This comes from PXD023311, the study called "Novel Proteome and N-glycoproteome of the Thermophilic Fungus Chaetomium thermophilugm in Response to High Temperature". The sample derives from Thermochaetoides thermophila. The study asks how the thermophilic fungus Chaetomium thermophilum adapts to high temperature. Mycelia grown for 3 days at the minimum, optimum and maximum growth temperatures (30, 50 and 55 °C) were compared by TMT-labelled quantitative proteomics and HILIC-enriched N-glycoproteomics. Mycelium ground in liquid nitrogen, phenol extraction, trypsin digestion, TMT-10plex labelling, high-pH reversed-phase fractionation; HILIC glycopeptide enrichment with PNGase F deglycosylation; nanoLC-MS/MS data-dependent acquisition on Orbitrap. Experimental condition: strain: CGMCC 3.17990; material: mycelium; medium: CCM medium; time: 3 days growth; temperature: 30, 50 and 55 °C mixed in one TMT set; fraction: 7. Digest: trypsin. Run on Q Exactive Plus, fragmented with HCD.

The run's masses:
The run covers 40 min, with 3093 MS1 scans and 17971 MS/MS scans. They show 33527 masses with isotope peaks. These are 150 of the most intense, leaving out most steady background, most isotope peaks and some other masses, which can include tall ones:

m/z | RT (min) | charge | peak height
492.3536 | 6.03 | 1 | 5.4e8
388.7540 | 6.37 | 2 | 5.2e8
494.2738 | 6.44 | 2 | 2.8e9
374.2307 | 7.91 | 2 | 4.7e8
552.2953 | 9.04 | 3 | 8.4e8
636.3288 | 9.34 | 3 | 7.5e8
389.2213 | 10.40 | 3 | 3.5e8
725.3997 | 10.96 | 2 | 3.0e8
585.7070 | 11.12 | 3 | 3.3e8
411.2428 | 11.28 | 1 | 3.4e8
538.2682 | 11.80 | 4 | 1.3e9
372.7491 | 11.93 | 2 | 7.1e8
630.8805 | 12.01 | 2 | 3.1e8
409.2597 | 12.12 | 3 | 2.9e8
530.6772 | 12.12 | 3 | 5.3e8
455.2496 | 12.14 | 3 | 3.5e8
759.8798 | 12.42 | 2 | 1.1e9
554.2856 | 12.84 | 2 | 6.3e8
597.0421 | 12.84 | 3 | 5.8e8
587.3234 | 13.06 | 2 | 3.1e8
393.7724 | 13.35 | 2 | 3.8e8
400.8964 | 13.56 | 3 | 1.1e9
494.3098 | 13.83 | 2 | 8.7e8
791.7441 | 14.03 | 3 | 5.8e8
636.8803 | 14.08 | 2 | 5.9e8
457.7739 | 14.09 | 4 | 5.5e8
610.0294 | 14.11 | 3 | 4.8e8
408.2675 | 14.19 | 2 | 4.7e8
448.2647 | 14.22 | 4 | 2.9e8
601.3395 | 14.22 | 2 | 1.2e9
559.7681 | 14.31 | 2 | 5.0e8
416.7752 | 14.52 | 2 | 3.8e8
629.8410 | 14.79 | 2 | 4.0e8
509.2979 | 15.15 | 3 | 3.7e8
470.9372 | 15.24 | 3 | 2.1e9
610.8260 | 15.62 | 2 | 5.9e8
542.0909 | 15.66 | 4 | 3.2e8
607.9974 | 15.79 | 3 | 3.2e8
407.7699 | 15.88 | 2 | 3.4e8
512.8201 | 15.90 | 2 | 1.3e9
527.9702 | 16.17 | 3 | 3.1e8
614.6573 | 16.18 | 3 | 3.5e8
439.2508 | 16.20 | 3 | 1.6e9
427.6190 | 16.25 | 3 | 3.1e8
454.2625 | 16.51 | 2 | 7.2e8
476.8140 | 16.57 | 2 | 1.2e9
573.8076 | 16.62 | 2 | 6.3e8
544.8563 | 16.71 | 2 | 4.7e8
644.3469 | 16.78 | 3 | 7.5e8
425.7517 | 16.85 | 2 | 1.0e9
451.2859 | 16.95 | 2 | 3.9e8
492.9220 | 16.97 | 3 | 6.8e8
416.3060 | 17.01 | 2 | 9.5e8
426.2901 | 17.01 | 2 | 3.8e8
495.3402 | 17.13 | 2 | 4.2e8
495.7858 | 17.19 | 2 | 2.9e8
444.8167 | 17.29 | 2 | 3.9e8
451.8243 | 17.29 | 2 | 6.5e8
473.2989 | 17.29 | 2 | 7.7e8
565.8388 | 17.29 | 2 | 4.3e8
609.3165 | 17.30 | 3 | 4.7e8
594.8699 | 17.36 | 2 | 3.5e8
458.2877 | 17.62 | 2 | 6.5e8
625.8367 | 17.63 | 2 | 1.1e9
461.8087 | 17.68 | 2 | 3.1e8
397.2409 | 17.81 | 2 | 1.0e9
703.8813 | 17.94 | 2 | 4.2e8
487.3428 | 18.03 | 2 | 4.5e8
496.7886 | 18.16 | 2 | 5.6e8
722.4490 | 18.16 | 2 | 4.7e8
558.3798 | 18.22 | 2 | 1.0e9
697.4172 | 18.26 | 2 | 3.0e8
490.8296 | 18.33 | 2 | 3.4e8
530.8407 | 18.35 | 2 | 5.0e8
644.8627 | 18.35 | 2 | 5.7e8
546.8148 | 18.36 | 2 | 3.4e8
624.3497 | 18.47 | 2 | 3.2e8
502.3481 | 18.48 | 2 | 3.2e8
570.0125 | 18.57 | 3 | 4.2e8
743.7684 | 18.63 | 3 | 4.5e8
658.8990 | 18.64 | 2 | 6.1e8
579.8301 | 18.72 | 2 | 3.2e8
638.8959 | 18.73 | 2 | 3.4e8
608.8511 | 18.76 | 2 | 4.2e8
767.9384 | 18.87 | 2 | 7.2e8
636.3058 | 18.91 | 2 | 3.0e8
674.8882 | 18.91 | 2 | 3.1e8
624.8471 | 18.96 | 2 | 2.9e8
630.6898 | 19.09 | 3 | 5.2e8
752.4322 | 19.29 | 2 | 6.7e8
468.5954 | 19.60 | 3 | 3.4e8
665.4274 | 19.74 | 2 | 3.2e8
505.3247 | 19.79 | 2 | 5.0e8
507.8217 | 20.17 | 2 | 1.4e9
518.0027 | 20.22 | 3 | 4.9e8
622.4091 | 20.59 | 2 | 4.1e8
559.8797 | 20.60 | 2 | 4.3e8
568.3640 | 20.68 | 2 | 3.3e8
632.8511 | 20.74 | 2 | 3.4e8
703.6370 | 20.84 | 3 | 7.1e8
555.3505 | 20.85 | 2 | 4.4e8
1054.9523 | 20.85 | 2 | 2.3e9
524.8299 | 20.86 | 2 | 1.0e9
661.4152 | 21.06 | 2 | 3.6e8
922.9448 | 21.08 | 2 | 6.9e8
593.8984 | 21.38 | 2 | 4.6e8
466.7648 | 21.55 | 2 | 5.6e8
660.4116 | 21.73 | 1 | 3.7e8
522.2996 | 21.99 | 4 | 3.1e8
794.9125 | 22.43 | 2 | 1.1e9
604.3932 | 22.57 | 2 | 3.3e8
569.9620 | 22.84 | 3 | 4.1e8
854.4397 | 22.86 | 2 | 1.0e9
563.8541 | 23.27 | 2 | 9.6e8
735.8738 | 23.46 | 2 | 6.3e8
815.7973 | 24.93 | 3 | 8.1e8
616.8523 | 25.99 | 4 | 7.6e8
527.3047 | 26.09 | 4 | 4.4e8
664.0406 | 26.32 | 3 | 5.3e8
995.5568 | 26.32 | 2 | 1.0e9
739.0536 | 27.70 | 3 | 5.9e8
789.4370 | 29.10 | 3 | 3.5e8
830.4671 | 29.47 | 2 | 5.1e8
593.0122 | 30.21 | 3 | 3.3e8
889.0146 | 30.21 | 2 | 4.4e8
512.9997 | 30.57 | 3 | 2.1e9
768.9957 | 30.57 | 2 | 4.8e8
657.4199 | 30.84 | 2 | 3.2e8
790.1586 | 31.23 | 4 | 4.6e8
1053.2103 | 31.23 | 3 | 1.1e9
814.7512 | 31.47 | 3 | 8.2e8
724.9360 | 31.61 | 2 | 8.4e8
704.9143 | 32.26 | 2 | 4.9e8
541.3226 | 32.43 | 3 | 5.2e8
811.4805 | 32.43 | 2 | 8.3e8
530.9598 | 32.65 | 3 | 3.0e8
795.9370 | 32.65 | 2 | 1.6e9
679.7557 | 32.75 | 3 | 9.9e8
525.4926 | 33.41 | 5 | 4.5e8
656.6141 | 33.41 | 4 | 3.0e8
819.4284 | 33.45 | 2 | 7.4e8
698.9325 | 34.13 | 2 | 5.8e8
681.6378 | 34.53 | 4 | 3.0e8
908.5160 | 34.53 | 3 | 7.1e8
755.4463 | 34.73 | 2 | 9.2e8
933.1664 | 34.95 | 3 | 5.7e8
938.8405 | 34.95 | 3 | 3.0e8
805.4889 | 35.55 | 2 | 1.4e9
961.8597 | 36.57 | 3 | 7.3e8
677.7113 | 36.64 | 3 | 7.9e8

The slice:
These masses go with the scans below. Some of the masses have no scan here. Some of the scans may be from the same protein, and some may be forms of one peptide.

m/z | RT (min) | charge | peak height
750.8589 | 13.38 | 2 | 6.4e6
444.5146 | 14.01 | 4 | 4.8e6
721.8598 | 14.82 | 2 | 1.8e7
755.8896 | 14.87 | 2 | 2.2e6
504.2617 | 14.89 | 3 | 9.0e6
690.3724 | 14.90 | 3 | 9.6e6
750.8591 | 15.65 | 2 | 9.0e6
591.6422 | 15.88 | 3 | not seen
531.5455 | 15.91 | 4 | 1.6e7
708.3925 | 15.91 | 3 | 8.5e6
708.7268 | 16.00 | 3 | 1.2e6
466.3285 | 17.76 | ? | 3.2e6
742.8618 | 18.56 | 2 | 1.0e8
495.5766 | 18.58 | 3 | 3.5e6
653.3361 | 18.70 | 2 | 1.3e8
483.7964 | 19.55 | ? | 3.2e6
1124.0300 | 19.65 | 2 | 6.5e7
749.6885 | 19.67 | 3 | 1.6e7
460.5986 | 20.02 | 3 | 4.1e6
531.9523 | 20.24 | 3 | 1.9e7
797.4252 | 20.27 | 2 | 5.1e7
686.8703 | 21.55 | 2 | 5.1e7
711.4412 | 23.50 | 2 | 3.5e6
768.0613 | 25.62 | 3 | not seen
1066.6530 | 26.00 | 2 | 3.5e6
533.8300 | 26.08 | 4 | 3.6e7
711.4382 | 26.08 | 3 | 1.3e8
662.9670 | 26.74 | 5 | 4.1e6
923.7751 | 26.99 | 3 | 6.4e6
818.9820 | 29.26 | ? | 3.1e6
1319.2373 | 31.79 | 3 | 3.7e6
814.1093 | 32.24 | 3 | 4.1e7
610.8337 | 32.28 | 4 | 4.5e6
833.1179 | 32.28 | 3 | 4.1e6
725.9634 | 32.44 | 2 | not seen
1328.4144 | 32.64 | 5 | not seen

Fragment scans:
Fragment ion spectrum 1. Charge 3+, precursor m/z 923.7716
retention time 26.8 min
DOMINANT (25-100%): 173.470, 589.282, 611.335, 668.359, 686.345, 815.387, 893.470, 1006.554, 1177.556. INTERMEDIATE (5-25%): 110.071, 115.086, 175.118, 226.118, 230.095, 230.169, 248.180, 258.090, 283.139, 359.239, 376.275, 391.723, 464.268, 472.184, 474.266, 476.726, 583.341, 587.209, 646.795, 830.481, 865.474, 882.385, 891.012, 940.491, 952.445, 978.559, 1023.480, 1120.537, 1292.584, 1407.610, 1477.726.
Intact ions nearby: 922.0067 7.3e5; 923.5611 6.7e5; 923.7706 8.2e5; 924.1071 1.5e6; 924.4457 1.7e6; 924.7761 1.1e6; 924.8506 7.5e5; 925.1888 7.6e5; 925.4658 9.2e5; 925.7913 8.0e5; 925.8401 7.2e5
Peak annotations: y1 = 175.12, y3 = 359.24, y4 = 474.27, y6 = 686.35, y7 = 815.39, y8 = 952.45, y8^2 = 476.73, y9 = 1023.48, y10 = 1120.54, y11 = 1177.56, y11^2 = 589.28, y12 = 1292.58, y12^2 = 646.80, y13 = 1407.61, y16^2 = 882.39, b2 = 464.27, b3 = 611.34, b4 = 668.36, b6 = 893.47, b7 = 1006.55, b11 = 1477.73, a3 = 583.34, a6 = 865.47, a7 = 978.56, int. PQ = 226.12, int. PC(cam)-28 = 230.10, int. PC(cam) = 258.09, int. GPQ = 283.14, int. PC(cam)VD = 472.18, int. PC(cam)VDN(deam) = 587.21, immonium H = 110.07, cleaved tag = 230.17
Top candidate: (tmt)-SFFGPQLPC(cam)VDN(deam)GPAHEPDDALR, probability 0.99
Source protein: Hedgehog receptor-like protein (CTHT_0043300, G0SAS3, Chaetomium thermophilum)

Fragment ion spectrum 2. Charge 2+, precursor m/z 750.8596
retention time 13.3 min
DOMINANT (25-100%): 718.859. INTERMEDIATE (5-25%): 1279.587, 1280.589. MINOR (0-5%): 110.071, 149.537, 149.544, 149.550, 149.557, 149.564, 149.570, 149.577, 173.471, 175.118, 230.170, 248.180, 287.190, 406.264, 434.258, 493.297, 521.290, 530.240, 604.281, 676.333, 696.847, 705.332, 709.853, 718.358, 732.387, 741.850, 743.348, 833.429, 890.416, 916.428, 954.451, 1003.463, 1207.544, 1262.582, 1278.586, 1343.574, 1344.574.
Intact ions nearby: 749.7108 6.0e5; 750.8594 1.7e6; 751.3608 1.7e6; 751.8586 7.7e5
Peak annotations: y1 = 175.12, y6 = 604.28, y7 = 705.33, b1 = 287.19, b2 = 434.26, b3 = 521.29, b7 = 954.45, y5-17 = 530.24, y9-64 = 916.43, y10-64 = 1003.46, b5-64 = 732.39, b6-64 = 833.43, a2 = 406.26, a3 = 493.30, prec-64^2 = 718.86, prec-18^2 = 741.85, cleaved tag = 230.17
Top candidate: (tmt)-GFSM(ox)QTGPSGMR, probability 0.90
Source protein: Hydrolase-like protein (CTHT_0049390, G0SB94, Chaetomium thermophilum)

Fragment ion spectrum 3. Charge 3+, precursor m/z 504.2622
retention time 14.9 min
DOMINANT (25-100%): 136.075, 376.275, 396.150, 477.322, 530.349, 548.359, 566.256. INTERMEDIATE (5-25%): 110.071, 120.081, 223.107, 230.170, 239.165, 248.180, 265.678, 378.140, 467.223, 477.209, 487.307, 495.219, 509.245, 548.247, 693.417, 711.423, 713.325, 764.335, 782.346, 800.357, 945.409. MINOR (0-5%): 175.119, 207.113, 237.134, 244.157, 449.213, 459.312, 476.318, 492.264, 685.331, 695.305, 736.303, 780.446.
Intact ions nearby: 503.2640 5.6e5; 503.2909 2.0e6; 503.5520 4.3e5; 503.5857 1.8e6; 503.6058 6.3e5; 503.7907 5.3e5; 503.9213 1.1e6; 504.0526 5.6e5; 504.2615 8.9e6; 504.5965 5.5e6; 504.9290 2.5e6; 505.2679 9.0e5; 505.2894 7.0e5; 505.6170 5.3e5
Peak annotations: y1 = 376.28, y2 = 477.32, y2^2 = 239.17, y3 = 548.36, y4 = 711.42, b3 = 396.15, b4 = 495.22, b5 = 566.26, b6 = 713.33, b7 = 800.36, y2-18 = 459.31, y3-18 = 530.35, y3-18^2 = 265.68, y4-18 = 693.42, y5-18 = 780.45, b3-18 = 378.14, b4-18 = 477.21, b5-18 = 548.25, b7-18 = 782.35, b8-18 = 945.41, a4 = 467.22, a6 = 685.33, int. HV = 237.13, immonium H = 110.07, immonium F = 120.08, immonium Y = 136.08, cleaved tag = 230.17
Top candidate: EEHVAFSYATK(tmt), probability 0.99
Source protein: Hydrolase-like protein (CTHT_0049390, G0SB94, Chaetomium thermophilum)

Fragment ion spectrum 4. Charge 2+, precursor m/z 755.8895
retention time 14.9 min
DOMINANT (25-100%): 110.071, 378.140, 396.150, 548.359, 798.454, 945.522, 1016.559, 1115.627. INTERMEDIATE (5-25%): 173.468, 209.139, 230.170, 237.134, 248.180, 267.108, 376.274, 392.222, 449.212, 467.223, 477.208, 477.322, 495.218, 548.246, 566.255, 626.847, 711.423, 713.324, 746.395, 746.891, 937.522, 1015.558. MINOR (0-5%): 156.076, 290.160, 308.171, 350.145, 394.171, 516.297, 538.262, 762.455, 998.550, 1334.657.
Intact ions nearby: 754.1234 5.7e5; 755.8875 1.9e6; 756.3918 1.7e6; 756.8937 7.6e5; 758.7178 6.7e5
Same neutral mass as scan 3, in a different charge state and at about the same time. Shared peaks include scan 3's b3, b4, b5, b6, y1, y2, y3 and y4.
Peak annotations: y1 = 376.27, y2 = 477.32, y3 = 548.36, y4 = 711.42, y5 = 798.45, y6 = 945.52, y7 = 1016.56, y8 = 1115.63, y9^2 = 626.85, b3 = 396.15, b4 = 495.22, b5 = 566.26, b6 = 713.32, y7-18 = 998.55, b3-18 = 378.14, b4-18 = 477.21, b5-18 = 548.25, a4 = 467.22, a5 = 538.26, int. HV-28 = 209.14, int. HV = 237.13, int. EH = 267.11, int. HVA = 308.17, immonium H = 110.07, cleaved tag = 230.17
Top candidate: EEHVAFSYATK(tmt), probability 0.99
Source protein: Hydrolase-like protein (CTHT_0049390, G0SB94, Chaetomium thermophilum)

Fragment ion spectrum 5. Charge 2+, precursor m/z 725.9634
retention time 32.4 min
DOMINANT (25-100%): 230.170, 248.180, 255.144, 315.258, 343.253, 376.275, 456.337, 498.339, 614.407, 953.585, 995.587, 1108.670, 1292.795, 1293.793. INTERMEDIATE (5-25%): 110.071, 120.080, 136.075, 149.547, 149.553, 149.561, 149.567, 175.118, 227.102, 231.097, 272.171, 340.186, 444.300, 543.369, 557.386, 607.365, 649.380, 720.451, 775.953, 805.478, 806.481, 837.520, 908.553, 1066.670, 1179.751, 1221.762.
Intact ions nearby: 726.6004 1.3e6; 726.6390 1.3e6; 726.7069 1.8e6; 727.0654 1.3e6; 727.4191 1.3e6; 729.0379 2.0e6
Peak annotations: y1 = 175.12, y2 = 272.17, y4 = 498.34, y7 = 837.52, y8 = 908.55, y9 = 995.59, y10 = 1108.67, b1 = 343.25, b2 = 456.34, b3 = 543.37, b4 = 614.41, b7 = 953.59, b8 = 1066.67, b9 = 1179.75, y2-17 = 255.14, a1 = 315.26, int. PE = 227.10, int. IPE = 340.19, cleaved tag = 230.17
Top candidate: (tmt)-IISAIPEIIPR, probability 0.99
Source protein: Allantoinase-like protein (CTHT_0016720, G0S2C2, Chaetomium thermophilum)

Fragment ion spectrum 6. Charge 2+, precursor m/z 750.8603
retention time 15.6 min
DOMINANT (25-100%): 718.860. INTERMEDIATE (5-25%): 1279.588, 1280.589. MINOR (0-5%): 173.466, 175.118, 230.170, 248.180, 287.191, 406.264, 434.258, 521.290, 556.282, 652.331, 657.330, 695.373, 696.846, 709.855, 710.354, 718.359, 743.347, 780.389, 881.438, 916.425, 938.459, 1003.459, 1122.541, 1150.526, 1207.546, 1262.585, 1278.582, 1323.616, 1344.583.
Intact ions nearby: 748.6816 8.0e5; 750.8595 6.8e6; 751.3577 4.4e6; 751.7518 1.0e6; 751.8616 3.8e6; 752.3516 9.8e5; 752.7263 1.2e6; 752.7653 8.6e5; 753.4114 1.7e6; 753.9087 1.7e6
The same precursor as scan 2, but 2 min later. A modification may sit on another residue here, which would move the fragments between the two sites. The peaks in common include scan 2's b1, b2, b3 and y1.
Peak annotations: y1 = 175.12, b1 = 287.19, b2 = 434.26, b3 = 521.29, b4 = 652.33, b5 = 780.39, b6 = 881.44, b7 = 938.46, b9 = 1122.54, y6-64 = 556.28, y7-64 = 657.33, y9-64 = 916.43, y10-64 = 1003.46, y11-64 = 1150.53, a2 = 406.26, prec-64^2 = 718.86, cleaved tag = 230.17
Top candidate: (tmt)-GFSMQTGPSGM(ox)R, probability 0.90
Source protein: Hydrolase-like protein (CTHT_0049390, G0SB94, Chaetomium thermophilum)

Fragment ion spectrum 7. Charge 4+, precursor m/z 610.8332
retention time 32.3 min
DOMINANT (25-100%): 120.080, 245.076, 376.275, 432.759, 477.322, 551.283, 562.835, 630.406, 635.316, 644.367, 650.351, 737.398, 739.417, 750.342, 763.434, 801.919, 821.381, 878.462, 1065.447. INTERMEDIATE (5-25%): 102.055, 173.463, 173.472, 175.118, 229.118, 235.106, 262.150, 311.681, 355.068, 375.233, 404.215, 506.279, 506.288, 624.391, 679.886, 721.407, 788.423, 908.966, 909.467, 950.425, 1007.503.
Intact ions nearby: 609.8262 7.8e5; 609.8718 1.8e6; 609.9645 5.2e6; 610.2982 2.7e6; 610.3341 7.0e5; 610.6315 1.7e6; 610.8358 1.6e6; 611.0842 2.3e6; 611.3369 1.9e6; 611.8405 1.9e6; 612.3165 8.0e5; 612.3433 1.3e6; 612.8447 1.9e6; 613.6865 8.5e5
Peak annotations: y1 = 376.28, y2 = 477.32, y3 = 624.39, y4 = 739.42, b4 = 630.41, b6^2 = 432.76, b8^2 = 562.84, b9^2 = 644.37, b10^2 = 679.89, b11^2 = 737.40, b12^2 = 801.92, b14^2 = 908.97, y4-18 = 721.41, int. EV = 229.12, int. YA = 235.11, int. DE = 245.08, immonium E = 102.06, immonium F = 120.08, b14^2 isotope = 909.47
Top candidate: (tmt)-SLSIPHFLYADEVDFTK(tmt), probability 0.99
Source protein: Dihydrolipoamide acetyltransferase component of pyruvate dehydrogenase complex (CTHT_0009610, G0S0D3, Chaetomium thermophilum)

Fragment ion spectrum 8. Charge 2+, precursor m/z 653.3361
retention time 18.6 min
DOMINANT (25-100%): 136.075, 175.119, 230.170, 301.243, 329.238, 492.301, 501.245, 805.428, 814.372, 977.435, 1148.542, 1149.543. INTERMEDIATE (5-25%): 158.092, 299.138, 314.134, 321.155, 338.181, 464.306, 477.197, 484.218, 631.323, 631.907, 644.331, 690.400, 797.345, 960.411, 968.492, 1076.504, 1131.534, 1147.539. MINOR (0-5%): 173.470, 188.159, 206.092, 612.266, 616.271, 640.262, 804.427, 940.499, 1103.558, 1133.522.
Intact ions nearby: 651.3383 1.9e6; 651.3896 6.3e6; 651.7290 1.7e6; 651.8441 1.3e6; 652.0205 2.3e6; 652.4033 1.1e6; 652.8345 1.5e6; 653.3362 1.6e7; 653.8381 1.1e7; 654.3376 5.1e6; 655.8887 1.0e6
Peak annotations: y1 = 175.12, y2 = 338.18, y3 = 501.25, y4 = 616.27, y6 = 814.37, y7 = 977.44, b1 = 329.24, b2 = 492.30, b4 = 690.40, b5 = 805.43, b6 = 968.49, y1-17 = 158.09, y2-17 = 321.16, y3-17 = 484.22, y6-17 = 797.35, y7-17 = 960.41, a1 = 301.24, a2 = 464.31, a6 = 940.50, prec-18^2 = 644.33, int. PTD = 314.13, int. YPTD = 477.20, int. PTDYY = 640.26, immonium Y = 136.08, cleaved tag = 230.17
Top candidate: (tmt)-VYPTDYYR, probability 0.99
Source protein: Hydrolase-like protein (CTHT_0049390, G0SB94, Chaetomium thermophilum)

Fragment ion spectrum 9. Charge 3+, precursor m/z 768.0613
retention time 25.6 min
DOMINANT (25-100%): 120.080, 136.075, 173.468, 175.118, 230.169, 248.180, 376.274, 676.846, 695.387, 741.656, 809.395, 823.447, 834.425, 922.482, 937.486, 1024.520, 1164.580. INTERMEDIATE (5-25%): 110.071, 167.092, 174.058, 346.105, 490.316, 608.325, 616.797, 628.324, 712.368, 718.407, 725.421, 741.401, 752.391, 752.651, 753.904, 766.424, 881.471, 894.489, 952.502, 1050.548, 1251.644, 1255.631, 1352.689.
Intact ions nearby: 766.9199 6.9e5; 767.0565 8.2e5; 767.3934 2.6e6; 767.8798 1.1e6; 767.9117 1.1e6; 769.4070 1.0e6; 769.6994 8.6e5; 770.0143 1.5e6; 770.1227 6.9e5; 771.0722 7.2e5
Peak annotations: y1 = 175.12, y5 = 695.39, y6 = 766.42, y7 = 823.45, y8 = 937.49, y9 = 1024.52, y12 = 1251.64, b3 = 608.33, b6 = 809.40, b7 = 922.48, b8 = 1050.55, b10 = 1164.58, a7 = 894.49, immonium F = 120.08, immonium Y = 136.08, cleaved tag = 230.17
Top candidate: (tmt)-TNYSGGIQGGISNGAPIYFR isolated at M+1, probability 0.99
Source protein: Chorismate synthase (CTHT_0015480, G0S202, Chaetomium thermophilum)

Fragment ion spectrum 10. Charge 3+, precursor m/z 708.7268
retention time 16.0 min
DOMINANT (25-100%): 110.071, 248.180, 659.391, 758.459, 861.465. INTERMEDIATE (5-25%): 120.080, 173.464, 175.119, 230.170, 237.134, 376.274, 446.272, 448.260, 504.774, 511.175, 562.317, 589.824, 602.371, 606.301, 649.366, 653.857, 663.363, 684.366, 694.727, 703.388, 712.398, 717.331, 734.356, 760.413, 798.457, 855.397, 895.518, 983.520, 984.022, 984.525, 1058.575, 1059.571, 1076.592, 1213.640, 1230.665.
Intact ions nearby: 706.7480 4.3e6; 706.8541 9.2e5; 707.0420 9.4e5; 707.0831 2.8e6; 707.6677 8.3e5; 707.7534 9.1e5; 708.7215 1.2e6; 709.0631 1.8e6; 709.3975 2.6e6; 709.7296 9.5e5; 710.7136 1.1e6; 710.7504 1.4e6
Peak annotations: y1 = 376.27, y5 = 798.46, b7^2 = 504.77, b9^2 = 589.82, b10^2 = 663.36, immonium H = 110.07, immonium F = 120.08, cleaved tag = 230.17
Top candidate: (tmt)-VAGREEHVAFSYATK(tmt) isolated at M+1, probability 0.65 / another sequence or form, probability 0.35
Source protein: Hydrolase-like protein (CTHT_0049390, G0SB94, Chaetomium thermophilum), if the peptide is right

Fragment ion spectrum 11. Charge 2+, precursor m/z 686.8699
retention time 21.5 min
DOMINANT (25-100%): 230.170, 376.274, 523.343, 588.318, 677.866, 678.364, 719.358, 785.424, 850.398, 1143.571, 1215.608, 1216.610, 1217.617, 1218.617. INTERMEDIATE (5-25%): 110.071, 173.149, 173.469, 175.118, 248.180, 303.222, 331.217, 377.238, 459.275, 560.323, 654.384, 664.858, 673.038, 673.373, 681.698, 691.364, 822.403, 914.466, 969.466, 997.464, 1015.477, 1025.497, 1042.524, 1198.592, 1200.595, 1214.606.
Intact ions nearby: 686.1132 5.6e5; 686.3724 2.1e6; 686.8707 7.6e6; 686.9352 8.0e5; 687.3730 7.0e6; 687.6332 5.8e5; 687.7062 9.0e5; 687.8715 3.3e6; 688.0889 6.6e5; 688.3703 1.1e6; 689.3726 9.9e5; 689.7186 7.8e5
Peak annotations: y1 = 376.27, y2 = 523.34, y3 = 654.38, y4 = 785.42, y5 = 914.47, y6 = 1042.52, b1 = 331.22, b2 = 459.28, b3 = 588.32, b4 = 719.36, b5 = 850.40, b6 = 997.46, y6-17 = 1025.50, a1 = 303.22, a3 = 560.32, a4 = 691.36, a5 = 822.40, a6 = 969.47, prec-18^2 = 677.87, prec-17^2 = 678.36, cleaved tag = 230.17
Top candidate: (tmt)-TQEMMFK(tmt), probability 0.99
Source protein: Dihydrolipoamide acetyltransferase component of pyruvate dehydrogenase complex (CTHT_0009610, G0S0D3, Chaetomium thermophilum)

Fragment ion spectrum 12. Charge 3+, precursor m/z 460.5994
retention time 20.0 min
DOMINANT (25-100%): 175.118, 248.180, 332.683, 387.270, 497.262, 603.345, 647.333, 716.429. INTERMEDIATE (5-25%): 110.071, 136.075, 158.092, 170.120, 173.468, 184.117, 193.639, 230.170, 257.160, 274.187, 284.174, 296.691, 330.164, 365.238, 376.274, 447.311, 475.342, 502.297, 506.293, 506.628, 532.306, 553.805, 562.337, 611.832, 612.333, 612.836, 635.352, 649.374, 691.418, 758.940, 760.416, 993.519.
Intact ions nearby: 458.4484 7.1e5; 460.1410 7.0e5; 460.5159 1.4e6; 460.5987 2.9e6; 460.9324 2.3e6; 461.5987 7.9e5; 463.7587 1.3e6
Peak annotations: y1 = 175.12, y2 = 274.19, y3 = 387.27, y4 = 502.30, y5 = 603.35, y6 = 716.43, b1^2 = 193.64, b3^2 = 332.68, b6 = 993.52, b6^2 = 497.26, b7^2 = 553.81, y1-17 = 158.09, y2-17 = 257.16, b2-17 = 532.31, b3-17 = 647.33, b4-17 = 760.42, int. DIT = 330.16, immonium Y = 136.08, cleaved tag = 230.17
Top candidate: (tmt)-RYDITDIVR, probability 0.99
Source protein: Hydrolase-like protein (CTHT_0049390, G0SB94, Chaetomium thermophilum)

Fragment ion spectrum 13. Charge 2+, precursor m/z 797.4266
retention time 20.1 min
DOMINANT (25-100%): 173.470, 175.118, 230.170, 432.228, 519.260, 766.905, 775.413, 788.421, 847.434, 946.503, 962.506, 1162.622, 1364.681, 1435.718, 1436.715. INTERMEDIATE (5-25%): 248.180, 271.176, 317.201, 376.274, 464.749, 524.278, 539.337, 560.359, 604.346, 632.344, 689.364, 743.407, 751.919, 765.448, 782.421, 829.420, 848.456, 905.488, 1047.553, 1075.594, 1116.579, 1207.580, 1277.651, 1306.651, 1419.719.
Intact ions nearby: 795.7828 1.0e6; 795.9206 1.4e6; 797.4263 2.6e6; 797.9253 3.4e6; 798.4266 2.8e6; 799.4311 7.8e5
Peak annotations: y1 = 175.12, y8 = 905.49, y9 = 962.51, y10 = 1075.59, y11 = 1162.62, y12 = 1277.65, b1 = 317.20, b2 = 432.23, b3 = 519.26, b4 = 632.34, b5 = 689.36, b7 = 847.43, b8 = 946.50, b9 = 1047.55, b10 = 1207.58, b11 = 1306.65, b12 = 1419.72, y2-17 = 271.18, b7-18 = 829.42, a4 = 604.35, prec-18^2 = 788.42, cleaved tag = 230.17
Top candidate: (tmt)-SDSIGGTVTC(cam)VIR, probability 0.99
Source protein: Chorismate synthase (CTHT_0015480, G0S202, Chaetomium thermophilum)

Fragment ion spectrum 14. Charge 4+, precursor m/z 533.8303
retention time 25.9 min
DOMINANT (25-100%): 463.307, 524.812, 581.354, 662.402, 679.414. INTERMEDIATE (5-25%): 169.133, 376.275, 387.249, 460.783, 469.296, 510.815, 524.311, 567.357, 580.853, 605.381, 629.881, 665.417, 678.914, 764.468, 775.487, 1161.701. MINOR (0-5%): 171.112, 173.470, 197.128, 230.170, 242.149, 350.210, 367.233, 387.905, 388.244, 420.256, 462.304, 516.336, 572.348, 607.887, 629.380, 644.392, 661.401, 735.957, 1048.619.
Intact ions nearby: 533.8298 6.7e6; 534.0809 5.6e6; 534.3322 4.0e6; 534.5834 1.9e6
Peak annotations: y1 = 376.28, y2 = 463.31, y4 = 605.38, y5 = 662.40, y6 = 775.49, y6^2 = 388.24, b3^2 = 387.25, b4^2 = 460.78, b5 = 1048.62, b5^2 = 524.81, b6 = 1161.70, b6^2 = 581.35, b7^2 = 629.88, b8^2 = 679.41, b9^2 = 735.96, b10^2 = 764.47, y3-18 = 516.34, y5-18 = 644.39, b6-18^2 = 572.35, int. PV-28 = 169.13, int. IG = 171.11, int. PV = 197.13, int. QL = 242.15, int. PVIG = 367.23, cleaved tag = 230.17
Top candidate: (tmt)-K(tmt)ADFQLPVIGAASK(tmt), probability 0.99
Source protein: Hydrolase-like protein (CTHT_0049390, G0SB94, Chaetomium thermophilum)

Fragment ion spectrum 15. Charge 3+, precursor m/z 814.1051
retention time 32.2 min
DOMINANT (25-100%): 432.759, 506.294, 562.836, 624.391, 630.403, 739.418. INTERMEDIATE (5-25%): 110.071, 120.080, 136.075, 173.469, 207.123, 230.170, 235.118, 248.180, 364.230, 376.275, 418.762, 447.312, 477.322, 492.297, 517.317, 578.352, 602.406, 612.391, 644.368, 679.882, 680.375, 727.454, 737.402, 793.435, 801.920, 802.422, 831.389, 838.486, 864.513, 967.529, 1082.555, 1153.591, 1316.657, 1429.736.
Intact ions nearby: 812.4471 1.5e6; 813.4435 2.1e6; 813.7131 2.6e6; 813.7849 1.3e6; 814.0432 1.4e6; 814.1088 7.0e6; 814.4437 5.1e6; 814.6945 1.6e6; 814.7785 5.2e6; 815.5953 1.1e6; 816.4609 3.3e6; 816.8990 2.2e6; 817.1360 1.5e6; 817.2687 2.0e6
Same neutral mass as scan 7, in a different charge state and at about the same time. Shared peaks include scan 7's b9^2, b10^2, b11^2, b12^2, y1, y2, y3 and y4.
Peak annotations: y1 = 376.28, y2 = 477.32, y3 = 624.39, y4 = 739.42, y5 = 838.49, y6 = 967.53, y7 = 1082.56, y8 = 1153.59, y9 = 1316.66, y10 = 1429.74, b3 = 517.32, b4 = 630.40, b5 = 727.45, b6 = 864.51, b6^2 = 432.76, b7^2 = 506.29, b8^2 = 562.84, b9^2 = 644.37, b10^2 = 679.88, b11^2 = 737.40, b12^2 = 801.92, b4-18 = 612.39, a4 = 602.41, int. PH-28 = 207.12, int. PH = 235.12, immonium H = 110.07, immonium F = 120.08, immonium Y = 136.08, cleaved tag = 230.17, b12^2 isotope = 802.42
Top candidate: (tmt)-SLSIPHFLYADEVDFTK(tmt), probability 0.99
Source protein: Dihydrolipoamide acetyltransferase component of pyruvate dehydrogenase complex (CTHT_0009610, G0S0D3, Chaetomium thermophilum)

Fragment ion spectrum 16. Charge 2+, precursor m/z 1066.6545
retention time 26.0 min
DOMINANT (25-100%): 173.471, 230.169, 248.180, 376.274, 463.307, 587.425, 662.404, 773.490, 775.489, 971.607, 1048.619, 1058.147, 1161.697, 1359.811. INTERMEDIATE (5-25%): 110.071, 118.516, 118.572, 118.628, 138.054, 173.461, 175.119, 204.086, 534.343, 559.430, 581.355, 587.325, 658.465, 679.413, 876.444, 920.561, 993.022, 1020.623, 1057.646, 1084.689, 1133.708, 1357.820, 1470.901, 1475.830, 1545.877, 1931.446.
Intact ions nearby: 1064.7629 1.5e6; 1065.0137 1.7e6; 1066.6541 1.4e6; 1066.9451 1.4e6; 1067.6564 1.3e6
The same neutral mass as scan 14, at another charge and at about the same time. Recurring here: scan 14's b5, b6, b8^2, y1, y2, y5 and y6.
Peak annotations: y1 = 376.27, y2 = 463.31, y3 = 534.34, y5 = 662.40, y6 = 775.49, y8 = 971.61, y9 = 1084.69, y11 = 1359.81, y13 = 1545.88, b1 = 587.43, b2 = 658.47, b3 = 773.49, b4 = 920.56, b5 = 1048.62, b6 = 1161.70, b8 = 1357.82, b8^2 = 679.41, b9 = 1470.90, a1 = 559.43, a5 = 1020.62, a6 = 1133.71, prec-18^2 = 1057.65, prec-17^2 = 1058.15, cleaved tag = 230.17
Top candidate: (tmt)-K(tmt)ADFQLPVIGAASK(tmt), probability 0.99
Source protein: Hydrolase-like protein (CTHT_0049390, G0SB94, Chaetomium thermophilum)

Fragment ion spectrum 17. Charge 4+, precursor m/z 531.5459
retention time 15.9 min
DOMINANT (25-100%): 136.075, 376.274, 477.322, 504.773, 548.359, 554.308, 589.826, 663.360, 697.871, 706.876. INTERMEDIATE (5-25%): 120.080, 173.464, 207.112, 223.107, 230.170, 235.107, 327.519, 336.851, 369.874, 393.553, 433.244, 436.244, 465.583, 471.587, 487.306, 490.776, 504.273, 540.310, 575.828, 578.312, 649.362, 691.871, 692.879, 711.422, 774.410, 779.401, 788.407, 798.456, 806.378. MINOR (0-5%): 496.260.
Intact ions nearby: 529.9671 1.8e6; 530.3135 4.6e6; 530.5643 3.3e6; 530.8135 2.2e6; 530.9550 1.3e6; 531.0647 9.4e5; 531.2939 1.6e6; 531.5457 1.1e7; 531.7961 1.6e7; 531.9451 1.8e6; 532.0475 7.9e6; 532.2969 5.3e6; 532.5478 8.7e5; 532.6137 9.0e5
Compared with scan 3, the neutral mass is about 612.39 Da heavier. Recurring here: that scan's y1, y2, y3 and y4.
Peak annotations: y1 = 376.27, y2 = 477.32, y3 = 548.36, y4 = 711.42, y5 = 798.46, b6^2 = 436.24, b7^2 = 504.77, b7^3 = 336.85, b8^2 = 554.31, b8^3 = 369.87, b9^2 = 589.83, b9^3 = 393.55, b10^2 = 663.36, b11^2 = 706.88, b11^3 = 471.59, b12^2 = 788.41, b7-17^2 = 496.26, b11-18^2 = 697.87, b12-18^2 = 779.40, int. FS-28 = 207.11, int. FS = 235.11, immonium F = 120.08, immonium Y = 136.08, cleaved tag = 230.17
Top candidate: (tmt)-VAGREEHVAFSYATK(tmt), probability 0.99
Source protein: Hydrolase-like protein (CTHT_0049390, G0SB94, Chaetomium thermophilum)

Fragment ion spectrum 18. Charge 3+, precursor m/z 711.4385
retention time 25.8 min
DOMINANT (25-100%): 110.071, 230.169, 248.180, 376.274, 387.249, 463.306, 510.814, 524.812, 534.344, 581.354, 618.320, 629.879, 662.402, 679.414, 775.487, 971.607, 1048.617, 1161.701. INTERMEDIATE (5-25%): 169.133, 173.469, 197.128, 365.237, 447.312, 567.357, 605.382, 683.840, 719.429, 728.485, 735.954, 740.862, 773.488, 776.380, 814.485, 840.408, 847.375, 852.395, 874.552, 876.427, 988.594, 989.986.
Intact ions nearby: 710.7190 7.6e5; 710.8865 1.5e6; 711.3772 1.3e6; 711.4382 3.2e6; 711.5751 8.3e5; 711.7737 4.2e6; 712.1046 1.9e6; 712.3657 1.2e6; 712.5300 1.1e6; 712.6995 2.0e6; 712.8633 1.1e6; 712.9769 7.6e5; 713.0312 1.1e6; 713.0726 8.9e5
Same neutral mass as scan 16, at another charge and at about the same time. Recurring here: that scan's b6, b8^2, y1, y2, y3, y5, y6 and y8.
Peak annotations: y1 = 376.27, y2 = 463.31, y3 = 534.34, y4 = 605.38, y5 = 662.40, y6 = 775.49, y7 = 874.55, y8 = 971.61, b3 = 773.49, b3^2 = 387.25, b5 = 1048.62, b5^2 = 524.81, b6 = 1161.70, b6^2 = 581.35, b7^2 = 629.88, b8^2 = 679.41, b9^2 = 735.95, int. PV-28 = 169.13, int. PV = 197.13, cleaved tag = 230.17
Top candidate: (tmt)-K(tmt)ADFQLPVIGAASK(tmt), probability 0.99
Source protein: Hydrolase-like protein (CTHT_0049390, G0SB94, Chaetomium thermophilum)

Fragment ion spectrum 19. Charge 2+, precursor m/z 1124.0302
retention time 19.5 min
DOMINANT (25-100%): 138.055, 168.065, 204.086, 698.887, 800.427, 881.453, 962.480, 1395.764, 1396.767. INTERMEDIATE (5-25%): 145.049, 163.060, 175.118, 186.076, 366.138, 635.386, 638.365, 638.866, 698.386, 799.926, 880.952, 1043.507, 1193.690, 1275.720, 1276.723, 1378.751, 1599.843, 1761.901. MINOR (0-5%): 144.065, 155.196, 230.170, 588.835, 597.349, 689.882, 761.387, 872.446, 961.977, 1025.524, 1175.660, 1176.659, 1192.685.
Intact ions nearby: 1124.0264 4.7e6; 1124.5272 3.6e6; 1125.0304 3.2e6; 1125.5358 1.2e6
Peak annotations: y1 = 175.12, y5 = 635.39, HexNAc fragment oxonium = 138.06, HexNAc fragment oxonium = 144.07, HexNAc-2H2O oxonium = 168.07, HexNAc-H2O oxonium = 186.08, HexNAc oxonium = 204.09, HexHexNAc oxonium = 366.14, Y1^2 = 698.39, Y2^2 = 799.93, Y3^2 = 880.95, Y4^2 = 961.98, Y0 = 1192.69, Y1 = 1395.76, cleaved tag = 230.17
Top candidate: (tmt)-VN(HexNAc2Hex4)DTVFLR, probability 0.90
Source protein: Hydrolase-like protein (CTHT_0049390, G0SB94, Chaetomium thermophilum)

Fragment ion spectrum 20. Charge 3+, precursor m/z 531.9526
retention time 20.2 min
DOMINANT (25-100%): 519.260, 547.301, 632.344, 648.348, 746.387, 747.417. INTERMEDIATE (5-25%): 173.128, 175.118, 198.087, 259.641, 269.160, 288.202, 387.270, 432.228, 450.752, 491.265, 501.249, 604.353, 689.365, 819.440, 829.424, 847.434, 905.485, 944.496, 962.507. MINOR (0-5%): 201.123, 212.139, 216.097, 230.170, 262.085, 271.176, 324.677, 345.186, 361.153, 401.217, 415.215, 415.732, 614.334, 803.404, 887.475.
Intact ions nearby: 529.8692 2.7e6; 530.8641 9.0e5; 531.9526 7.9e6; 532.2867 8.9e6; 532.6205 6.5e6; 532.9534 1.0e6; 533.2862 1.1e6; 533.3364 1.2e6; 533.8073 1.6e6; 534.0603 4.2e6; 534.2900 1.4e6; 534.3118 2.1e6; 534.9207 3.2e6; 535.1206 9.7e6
Same neutral mass as scan 13, at another charge and at about the same time. The peaks in common include that scan's b2, b3, b4, b5, b7, y1, y8 and y9.
Peak annotations: y1 = 175.12, y2 = 288.20, y3 = 387.27, y4 = 547.30, y5 = 648.35, y5^2 = 324.68, y6 = 747.42, y8 = 905.49, y9 = 962.51, b2 = 432.23, b3 = 519.26, b4 = 632.34, b5 = 689.37, b6 = 746.39, b7 = 847.43, y2-17 = 271.18, y7-18^2 = 415.73, y8-18 = 887.48, y9-18 = 944.50, b3-18 = 501.25, b4-18 = 614.33, b7-18 = 829.42, a3 = 491.27, a4 = 604.35, a7 = 819.44, int. SI-28 = 173.13, int. GGT-18 = 198.09, int. SI = 201.12, int. GGT = 216.10, int. TC(cam) = 262.09, int. VTC(cam) = 361.15, cleaved tag = 230.17
Top candidate: (tmt)-SDSIGGTVTC(cam)VIR, probability 0.99
Source protein: Chorismate synthase (CTHT_0015480, G0S202, Chaetomium thermophilum)

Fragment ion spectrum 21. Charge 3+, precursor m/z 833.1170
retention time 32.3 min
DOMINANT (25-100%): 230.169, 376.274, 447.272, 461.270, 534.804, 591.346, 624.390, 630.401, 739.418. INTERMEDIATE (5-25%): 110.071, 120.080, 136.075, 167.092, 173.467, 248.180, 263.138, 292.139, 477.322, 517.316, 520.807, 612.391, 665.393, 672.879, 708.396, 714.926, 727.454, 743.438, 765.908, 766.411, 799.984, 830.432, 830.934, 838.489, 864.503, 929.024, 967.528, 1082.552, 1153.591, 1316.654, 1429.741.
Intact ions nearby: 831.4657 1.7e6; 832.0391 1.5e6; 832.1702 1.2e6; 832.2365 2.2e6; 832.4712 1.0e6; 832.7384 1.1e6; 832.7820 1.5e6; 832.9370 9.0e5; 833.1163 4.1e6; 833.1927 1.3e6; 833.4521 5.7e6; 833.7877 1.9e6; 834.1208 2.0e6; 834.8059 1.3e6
Against scan 7, this peptide measures about 57.03 Da heavier. Shared peaks include that scan's b4, y1, y2, y3 and y4. Shifted by that mass, divided by the ion's charge: scan 7's b6^2 to 461.27, b8^2 to 591.35, b9^2 to 672.88, b10^2 to 708.40, b11^2 to 765.91.
Peak annotations: y1 = 376.27, y2 = 477.32, y3 = 624.39, y4 = 739.42, y5 = 838.49, y6 = 967.53, y7 = 1082.55, y8 = 1153.59, y9 = 1316.65, y10 = 1429.74, b3 = 517.32, b4 = 630.40, b5 = 727.45, b6^2 = 461.27, b7^2 = 534.80, b8^2 = 591.35, b9^2 = 672.88, b10^2 = 708.40, b11^2 = 765.91, b12^2 = 830.43, b4-18 = 612.39, int. PH(cam) = 292.14, immonium H = 110.07, immonium F = 120.08, immonium Y = 136.08, cleaved tag = 230.17, b11^2 isotope = 766.41, b12^2 isotope = 830.93
Top candidate: (tmt)-SLSIPH(cam)FLYADEVDFTK(tmt), probability 0.75 / another sequence or form, probability 0.25
Source protein: Dihydrolipoamide acetyltransferase component of pyruvate dehydrogenase complex (CTHT_0009610, G0S0D3, Chaetomium thermophilum), if the peptide is right

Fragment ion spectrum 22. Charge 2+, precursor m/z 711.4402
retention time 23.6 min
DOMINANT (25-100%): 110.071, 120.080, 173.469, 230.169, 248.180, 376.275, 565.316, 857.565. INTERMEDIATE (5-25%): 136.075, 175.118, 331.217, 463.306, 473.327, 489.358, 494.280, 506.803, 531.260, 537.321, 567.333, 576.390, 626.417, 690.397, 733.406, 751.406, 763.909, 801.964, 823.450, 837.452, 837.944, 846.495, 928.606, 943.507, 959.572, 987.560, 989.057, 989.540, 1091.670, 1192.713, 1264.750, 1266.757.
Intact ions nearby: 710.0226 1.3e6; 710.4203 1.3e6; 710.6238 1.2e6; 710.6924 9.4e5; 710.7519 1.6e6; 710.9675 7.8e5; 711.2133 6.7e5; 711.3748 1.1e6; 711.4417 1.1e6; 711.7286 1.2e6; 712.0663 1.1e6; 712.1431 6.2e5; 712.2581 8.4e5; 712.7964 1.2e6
Peak annotations: y1 = 376.28, y2 = 463.31, y3 = 576.39, y6 = 857.57, y7 = 928.61, y8 = 1091.67, b1 = 331.22, b2 = 494.28, b3 = 565.32, b5 = 733.41, b6 = 846.50, b7 = 959.57, a3 = 537.32, immonium Y = 136.08, cleaved tag = 230.17
Top candidate: (tmt)-TYAPALLSK(tmt), probability 0.99
Source protein: Hedgehog receptor-like protein (CTHT_0043300, G0SAS3, Chaetomium thermophilum)

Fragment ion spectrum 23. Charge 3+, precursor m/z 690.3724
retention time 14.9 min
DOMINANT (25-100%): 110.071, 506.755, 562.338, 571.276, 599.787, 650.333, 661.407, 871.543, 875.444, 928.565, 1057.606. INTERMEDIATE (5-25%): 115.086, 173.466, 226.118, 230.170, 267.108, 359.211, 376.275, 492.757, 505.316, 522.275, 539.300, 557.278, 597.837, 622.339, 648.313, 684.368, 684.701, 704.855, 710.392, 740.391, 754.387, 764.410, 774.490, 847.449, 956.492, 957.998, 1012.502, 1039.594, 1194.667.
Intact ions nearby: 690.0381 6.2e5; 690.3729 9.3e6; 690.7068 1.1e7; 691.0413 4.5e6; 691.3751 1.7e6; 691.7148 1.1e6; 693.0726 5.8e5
Peak annotations: y1 = 376.28, y2 = 505.32, y3 = 562.34, y4 = 661.41, y5 = 774.49, y6 = 871.54, y7 = 928.57, y8 = 1057.61, y9 = 1194.67, y9^2 = 597.84, y11^2 = 710.39, b1 = 359.21, b2 = 522.28, b3 = 650.33, b5 = 875.44, b6 = 1012.50, b6^2 = 506.76, b7^2 = 571.28, b8^2 = 599.79, b9^2 = 648.31, b10^2 = 704.86, b11^2 = 754.39, y8-18 = 1039.59, a3 = 622.34, a5 = 847.45, prec-18^3 = 684.37, prec-17^3 = 684.70, int. QP = 226.12, int. HE = 267.11, immonium H = 110.07, cleaved tag = 230.17
Top candidate: (tmt)-EYQPQHEGPLVGEK(tmt), probability 0.99
Source protein: ubiquitinyl hydrolase 1 (CTHT_0001060, G0RYY9, Chaetomium thermophilum)

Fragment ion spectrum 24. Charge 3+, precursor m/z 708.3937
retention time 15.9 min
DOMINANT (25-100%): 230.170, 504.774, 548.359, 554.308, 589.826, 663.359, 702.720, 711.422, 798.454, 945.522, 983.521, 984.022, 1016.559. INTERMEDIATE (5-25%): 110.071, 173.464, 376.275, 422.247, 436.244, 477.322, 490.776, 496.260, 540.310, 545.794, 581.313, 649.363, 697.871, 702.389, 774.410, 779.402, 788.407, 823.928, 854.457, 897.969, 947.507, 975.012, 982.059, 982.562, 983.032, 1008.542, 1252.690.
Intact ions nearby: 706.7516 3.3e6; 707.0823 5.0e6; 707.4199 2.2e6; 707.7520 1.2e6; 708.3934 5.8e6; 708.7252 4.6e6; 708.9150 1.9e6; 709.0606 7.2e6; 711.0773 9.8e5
The same neutral mass as scan 17, in a different charge state and at about the same time. Recurring here: that scan's b9^2, b10^2, b12^2, y1, y2, y3, y4 and y5.
Peak annotations: y1 = 376.28, y2 = 477.32, y3 = 548.36, y4 = 711.42, y5 = 798.45, y6 = 945.52, y7 = 1016.56, y9 = 1252.69, y14^2 = 897.97, b6^2 = 436.24, b7 = 1008.54, b7^2 = 504.77, b8^2 = 554.31, b9^2 = 589.83, b10^2 = 663.36, b12^2 = 788.41, b13^2 = 823.93, b6-17 = 854.46, b7-17^2 = 496.26, b8-17^2 = 545.79, b9-17^2 = 581.31, b11-18^2 = 697.87, b12-18^2 = 779.40, prec-18^3 = 702.39, prec-17^3 = 702.72, immonium H = 110.07, cleaved tag = 230.17
Top candidate: (tmt)-VAGREEHVAFSYATK(tmt), probability 0.99
Source protein: Hydrolase-like protein (CTHT_0049390, G0SB94, Chaetomium thermophilum)

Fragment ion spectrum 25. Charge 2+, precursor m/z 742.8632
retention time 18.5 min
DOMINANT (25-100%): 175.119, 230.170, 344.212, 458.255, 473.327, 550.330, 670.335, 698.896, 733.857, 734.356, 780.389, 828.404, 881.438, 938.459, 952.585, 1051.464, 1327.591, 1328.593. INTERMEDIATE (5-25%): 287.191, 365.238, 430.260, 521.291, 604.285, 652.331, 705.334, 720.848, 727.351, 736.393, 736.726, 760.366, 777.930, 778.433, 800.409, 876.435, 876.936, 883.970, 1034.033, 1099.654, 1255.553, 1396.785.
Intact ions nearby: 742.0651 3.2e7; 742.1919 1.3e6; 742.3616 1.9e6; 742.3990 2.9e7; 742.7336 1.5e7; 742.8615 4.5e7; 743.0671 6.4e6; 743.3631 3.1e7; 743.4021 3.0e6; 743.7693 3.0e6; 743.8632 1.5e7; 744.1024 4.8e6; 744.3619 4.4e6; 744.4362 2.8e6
Compared with scan 2, the neutral mass is about 15.99 Da lighter. Recurring here: that scan's b1, b3, y1, y6 and y7. Shifted by that mass: scan 2's b7 to 938.46.
Peak annotations: y1 = 175.12, y6 = 604.29, y7 = 705.33, y10 = 1051.46, b1 = 287.19, b3 = 521.29, b4 = 652.33, b5 = 780.39, b6 = 881.44, b7 = 938.46, prec-18^2 = 733.86, cleaved tag = 230.17, prec-18^2 isotope = 734.36
Top candidate: (tmt)-GFSMQTGPSGMR, probability 0.99
Source protein: Hydrolase-like protein (CTHT_0049390, G0SB94, Chaetomium thermophilum)

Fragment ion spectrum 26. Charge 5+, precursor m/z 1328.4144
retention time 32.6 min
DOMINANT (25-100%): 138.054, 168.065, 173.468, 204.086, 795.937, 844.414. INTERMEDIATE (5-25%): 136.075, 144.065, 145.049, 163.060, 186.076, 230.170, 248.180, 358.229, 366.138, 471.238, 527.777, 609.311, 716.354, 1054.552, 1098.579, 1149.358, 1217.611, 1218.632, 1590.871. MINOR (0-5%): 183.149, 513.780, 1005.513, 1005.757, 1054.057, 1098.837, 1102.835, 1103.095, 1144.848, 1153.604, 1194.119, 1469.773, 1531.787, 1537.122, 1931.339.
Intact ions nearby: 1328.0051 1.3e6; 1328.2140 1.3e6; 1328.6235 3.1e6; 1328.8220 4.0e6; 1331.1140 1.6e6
Peak annotations: no assignments
Top candidate: no peptide assigned

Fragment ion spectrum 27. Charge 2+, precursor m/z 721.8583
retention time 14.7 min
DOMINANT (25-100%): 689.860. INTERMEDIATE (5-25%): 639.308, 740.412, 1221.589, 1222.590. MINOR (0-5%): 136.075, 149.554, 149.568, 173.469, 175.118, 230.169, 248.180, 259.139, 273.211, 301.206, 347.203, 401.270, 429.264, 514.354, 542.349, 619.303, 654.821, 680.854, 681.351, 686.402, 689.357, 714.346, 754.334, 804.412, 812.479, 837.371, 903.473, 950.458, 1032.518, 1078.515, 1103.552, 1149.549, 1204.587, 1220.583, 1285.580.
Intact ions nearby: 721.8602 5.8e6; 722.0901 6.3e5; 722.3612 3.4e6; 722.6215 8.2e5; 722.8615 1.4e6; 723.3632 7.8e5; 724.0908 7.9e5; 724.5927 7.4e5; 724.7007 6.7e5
Peak annotations: y1 = 175.12, y3 = 347.20, y5 = 639.31, y6 = 754.33, b1 = 301.21, b2 = 429.26, b3 = 542.35, b5 = 804.41, y2-17 = 259.14, y7-64 = 837.37, y8-64 = 950.46, y9-64 = 1078.52, b5-64 = 740.41, b6-64 = 903.47, b7-64 = 1032.52, b8-64 = 1103.55, b8-18 = 1149.55, a1 = 273.21, a2 = 401.27, a3 = 514.35, prec-64^2 = 689.86, immonium Y = 136.08, cleaved tag = 230.17
Top candidate: (tmt)-AQLM(ox)DYEATR, probability 0.99
Source protein: Hydrolase-like protein (CTHT_0049390, G0SB94, Chaetomium thermophilum)

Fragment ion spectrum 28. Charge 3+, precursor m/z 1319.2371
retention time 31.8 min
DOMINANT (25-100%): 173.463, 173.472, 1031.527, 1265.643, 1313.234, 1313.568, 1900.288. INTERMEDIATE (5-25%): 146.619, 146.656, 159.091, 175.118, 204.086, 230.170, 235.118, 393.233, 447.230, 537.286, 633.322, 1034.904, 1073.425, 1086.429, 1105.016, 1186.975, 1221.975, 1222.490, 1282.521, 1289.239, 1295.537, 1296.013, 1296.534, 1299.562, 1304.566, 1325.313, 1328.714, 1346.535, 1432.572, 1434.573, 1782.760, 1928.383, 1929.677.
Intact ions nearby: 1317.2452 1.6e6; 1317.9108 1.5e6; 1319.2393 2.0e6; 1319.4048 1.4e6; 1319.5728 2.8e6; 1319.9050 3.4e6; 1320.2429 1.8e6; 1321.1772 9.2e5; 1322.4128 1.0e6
Peak annotations: no assignments
Top candidate: not identified

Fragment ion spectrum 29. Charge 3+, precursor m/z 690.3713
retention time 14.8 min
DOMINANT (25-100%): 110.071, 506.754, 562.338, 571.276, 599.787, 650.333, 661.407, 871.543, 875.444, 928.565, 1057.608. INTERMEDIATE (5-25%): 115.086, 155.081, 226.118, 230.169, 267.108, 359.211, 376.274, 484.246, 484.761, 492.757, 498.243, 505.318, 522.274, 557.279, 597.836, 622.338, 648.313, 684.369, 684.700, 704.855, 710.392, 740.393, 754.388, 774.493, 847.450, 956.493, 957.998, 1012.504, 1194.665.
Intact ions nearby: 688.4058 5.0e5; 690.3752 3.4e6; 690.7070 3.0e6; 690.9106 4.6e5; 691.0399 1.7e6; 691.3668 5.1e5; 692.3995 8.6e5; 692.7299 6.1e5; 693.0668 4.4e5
Same precursor as scan 23 and at about the same time. Shared peaks include that scan's y4, y5, y6, y7, y8, y9, y9^2 and y11^2.
Peak annotations: y1 = 376.27, y2 = 505.32, y3 = 562.34, y4 = 661.41, y5 = 774.49, y6 = 871.54, y7 = 928.57, y8 = 1057.61, y9 = 1194.67, y9^2 = 597.84, y11^2 = 710.39, b1 = 359.21, b2 = 522.27, b3 = 650.33, b5 = 875.44, b6 = 1012.50, b6^2 = 506.75, b7^2 = 571.28, b8^2 = 599.79, b9^2 = 648.31, b10^2 = 704.86, b11^2 = 754.39, b6-17^2 = 498.24, a3 = 622.34, a5 = 847.45, prec-18^3 = 684.37, prec-17^3 = 684.70, int. GP = 155.08, int. QP = 226.12, int. HE = 267.11, immonium H = 110.07, cleaved tag = 230.17
Top candidate: (tmt)-EYQPQHEGPLVGEK(tmt), probability 0.99
Source protein: ubiquitinyl hydrolase 1 (CTHT_0001060, G0RYY9, Chaetomium thermophilum)

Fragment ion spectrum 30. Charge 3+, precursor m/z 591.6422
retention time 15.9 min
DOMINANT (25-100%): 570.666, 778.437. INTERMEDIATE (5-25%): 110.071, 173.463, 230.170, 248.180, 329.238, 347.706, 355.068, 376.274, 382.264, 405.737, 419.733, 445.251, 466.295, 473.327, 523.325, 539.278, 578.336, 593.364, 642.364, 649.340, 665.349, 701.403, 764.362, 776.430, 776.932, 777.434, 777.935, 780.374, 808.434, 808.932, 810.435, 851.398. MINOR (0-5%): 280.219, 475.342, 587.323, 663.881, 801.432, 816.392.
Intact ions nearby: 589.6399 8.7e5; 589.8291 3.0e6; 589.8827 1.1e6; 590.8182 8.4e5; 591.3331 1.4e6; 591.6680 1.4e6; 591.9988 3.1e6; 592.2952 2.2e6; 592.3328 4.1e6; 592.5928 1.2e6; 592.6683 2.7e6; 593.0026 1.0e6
Peak annotations: y5 = 445.25, y7 = 649.34, y8 = 764.36, y9 = 851.40, b1 = 329.24, b2 = 466.30, b4^2 = 347.71, immonium H = 110.07, cleaved tag = 230.17
Top candidate: (tmt)-VHLDNNSN(deam)GFGAAAR, probability 0.60 / (tmt)-VHLDNNSNGFGAAAR isolated at M+1, probability 0.05 / another sequence or form, probability 0.35
Deamidation and a 13C precursor both add about 1 Da.
Source protein: Hedgehog receptor-like protein (CTHT_0043300, G0SAS3, Chaetomium thermophilum), if the peptide is right

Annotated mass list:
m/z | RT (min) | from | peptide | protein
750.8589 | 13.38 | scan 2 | (tmt)-GFSM(ox)QTGPSGMR | Hydrolase-like protein (G0SB94)
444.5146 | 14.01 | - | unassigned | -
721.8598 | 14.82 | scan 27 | (tmt)-AQLM(ox)DYEATR | Hydrolase-like protein (G0SB94)
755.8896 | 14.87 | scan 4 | EEHVAFSYATK(tmt) | Hydrolase-like protein (G0SB94)
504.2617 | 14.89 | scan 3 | EEHVAFSYATK(tmt) | Hydrolase-like protein (G0SB94)
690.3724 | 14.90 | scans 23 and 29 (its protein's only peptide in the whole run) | (tmt)-EYQPQHEGPLVGEK(tmt) | ubiquitinyl hydrolase 1 (G0RYY9) (rests on one peptide)
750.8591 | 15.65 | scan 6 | (tmt)-GFSMQTGPSGM(ox)R | Hydrolase-like protein (G0SB94)
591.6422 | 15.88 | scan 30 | (tmt)-VHLDNNSN(deam)GFGAAAR (uncertain) | Hedgehog receptor-like protein (G0SAS3), if the peptide is right
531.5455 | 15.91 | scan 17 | (tmt)-VAGREEHVAFSYATK(tmt) | Hydrolase-like protein (G0SB94)
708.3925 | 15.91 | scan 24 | (tmt)-VAGREEHVAFSYATK(tmt) | Hydrolase-like protein (G0SB94)
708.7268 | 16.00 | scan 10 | (tmt)-VAGREEHVAFSYATK(tmt) isolated at M+1 (uncertain) | Hydrolase-like protein (G0SB94), if the peptide is right
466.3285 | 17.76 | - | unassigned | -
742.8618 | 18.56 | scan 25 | (tmt)-GFSMQTGPSGMR | Hydrolase-like protein (G0SB94)
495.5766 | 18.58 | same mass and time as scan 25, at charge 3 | (tmt)-GFSMQTGPSGMR | Hydrolase-like protein (G0SB94)
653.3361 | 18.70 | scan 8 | (tmt)-VYPTDYYR | Hydrolase-like protein (G0SB94)
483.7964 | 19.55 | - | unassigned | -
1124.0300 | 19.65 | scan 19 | (tmt)-VN(HexNAc2Hex4)DTVFLR | Hydrolase-like protein (G0SB94)
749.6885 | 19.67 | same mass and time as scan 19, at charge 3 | (tmt)-VN(HexNAc2Hex4)DTVFLR | Hydrolase-like protein (G0SB94)
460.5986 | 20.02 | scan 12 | (tmt)-RYDITDIVR | Hydrolase-like protein (G0SB94)
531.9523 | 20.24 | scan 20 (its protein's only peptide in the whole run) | (tmt)-SDSIGGTVTC(cam)VIR | Chorismate synthase (G0S202) (rests on one peptide)
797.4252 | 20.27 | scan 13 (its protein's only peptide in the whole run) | (tmt)-SDSIGGTVTC(cam)VIR | Chorismate synthase (G0S202) (rests on one peptide)
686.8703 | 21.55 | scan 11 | (tmt)-TQEMMFK(tmt) | Dihydrolipoamide acetyltransferase component of pyruvate dehydrogenase complex (G0S0D3)
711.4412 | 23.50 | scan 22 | (tmt)-TYAPALLSK(tmt) | Hedgehog receptor-like protein (G0SAS3)
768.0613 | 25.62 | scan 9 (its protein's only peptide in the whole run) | (tmt)-TNYSGGIQGGISNGAPIYFR isolated at M+1 | Chorismate synthase (G0S202) (rests on one peptide)
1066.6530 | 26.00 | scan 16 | (tmt)-K(tmt)ADFQLPVIGAASK(tmt) | Hydrolase-like protein (G0SB94)
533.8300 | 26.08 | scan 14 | (tmt)-K(tmt)ADFQLPVIGAASK(tmt) | Hydrolase-like protein (G0SB94)
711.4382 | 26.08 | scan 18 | (tmt)-K(tmt)ADFQLPVIGAASK(tmt) | Hydrolase-like protein (G0SB94)
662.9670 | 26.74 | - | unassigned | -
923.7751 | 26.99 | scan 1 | (tmt)-SFFGPQLPC(cam)VDN(deam)GPAHEPDDALR | Hedgehog receptor-like protein (G0SAS3)
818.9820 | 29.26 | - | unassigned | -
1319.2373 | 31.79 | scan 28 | unassigned | -
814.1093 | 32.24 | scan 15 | (tmt)-SLSIPHFLYADEVDFTK(tmt) | Dihydrolipoamide acetyltransferase component of pyruvate dehydrogenase complex (G0S0D3)
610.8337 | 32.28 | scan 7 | (tmt)-SLSIPHFLYADEVDFTK(tmt) | Dihydrolipoamide acetyltransferase component of pyruvate dehydrogenase complex (G0S0D3)
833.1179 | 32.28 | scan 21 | (tmt)-SLSIPH(cam)FLYADEVDFTK(tmt) (uncertain) | Dihydrolipoamide acetyltransferase component of pyruvate dehydrogenase complex (G0S0D3), if the peptide is right
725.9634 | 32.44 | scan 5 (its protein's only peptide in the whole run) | (tmt)-IISAIPEIIPR | Allantoinase-like protein (G0S2C2) (rests on one peptide)
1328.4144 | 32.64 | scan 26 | unassigned | -

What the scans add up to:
- Scans 1 and 22: 2 peptides of Hedgehog receptor-like protein (CTHT_0043300, G0SAS3, Chaetomium thermophilum). These scans cover residues 53-75 and 830-838 of its 1313 residues. Scan 30 may belong here too.
- Scans 2, 3, 4, 6, 8, 12, 14, 16, 17, 18, 19, 24, 25 and 27: 8 peptides of Hydrolase-like protein (CTHT_0049390, G0SB94, Chaetomium thermophilum). These scans cover residues 155-163, 172-179, 481-494, 496-507, 606-615, 674-688 and 747-754 of its 897 residues. Scan 10 may belong here too.
- Scans 7, 11 and 15: 2 peptides of Dihydrolipoamide acetyltransferase component of pyruvate dehydrogenase complex (CTHT_0009610, G0S0D3, Chaetomium thermophilum). These scans cover residues 274-280 and 285-301 of its 512 residues. Scan 21 may belong here too.
- Scans 9, 13 and 20: 2 peptides of Chorismate synthase (CTHT_0015480, G0S202, Chaetomium thermophilum). These scans cover residues 221-233 and 314-333 of its 427 residues.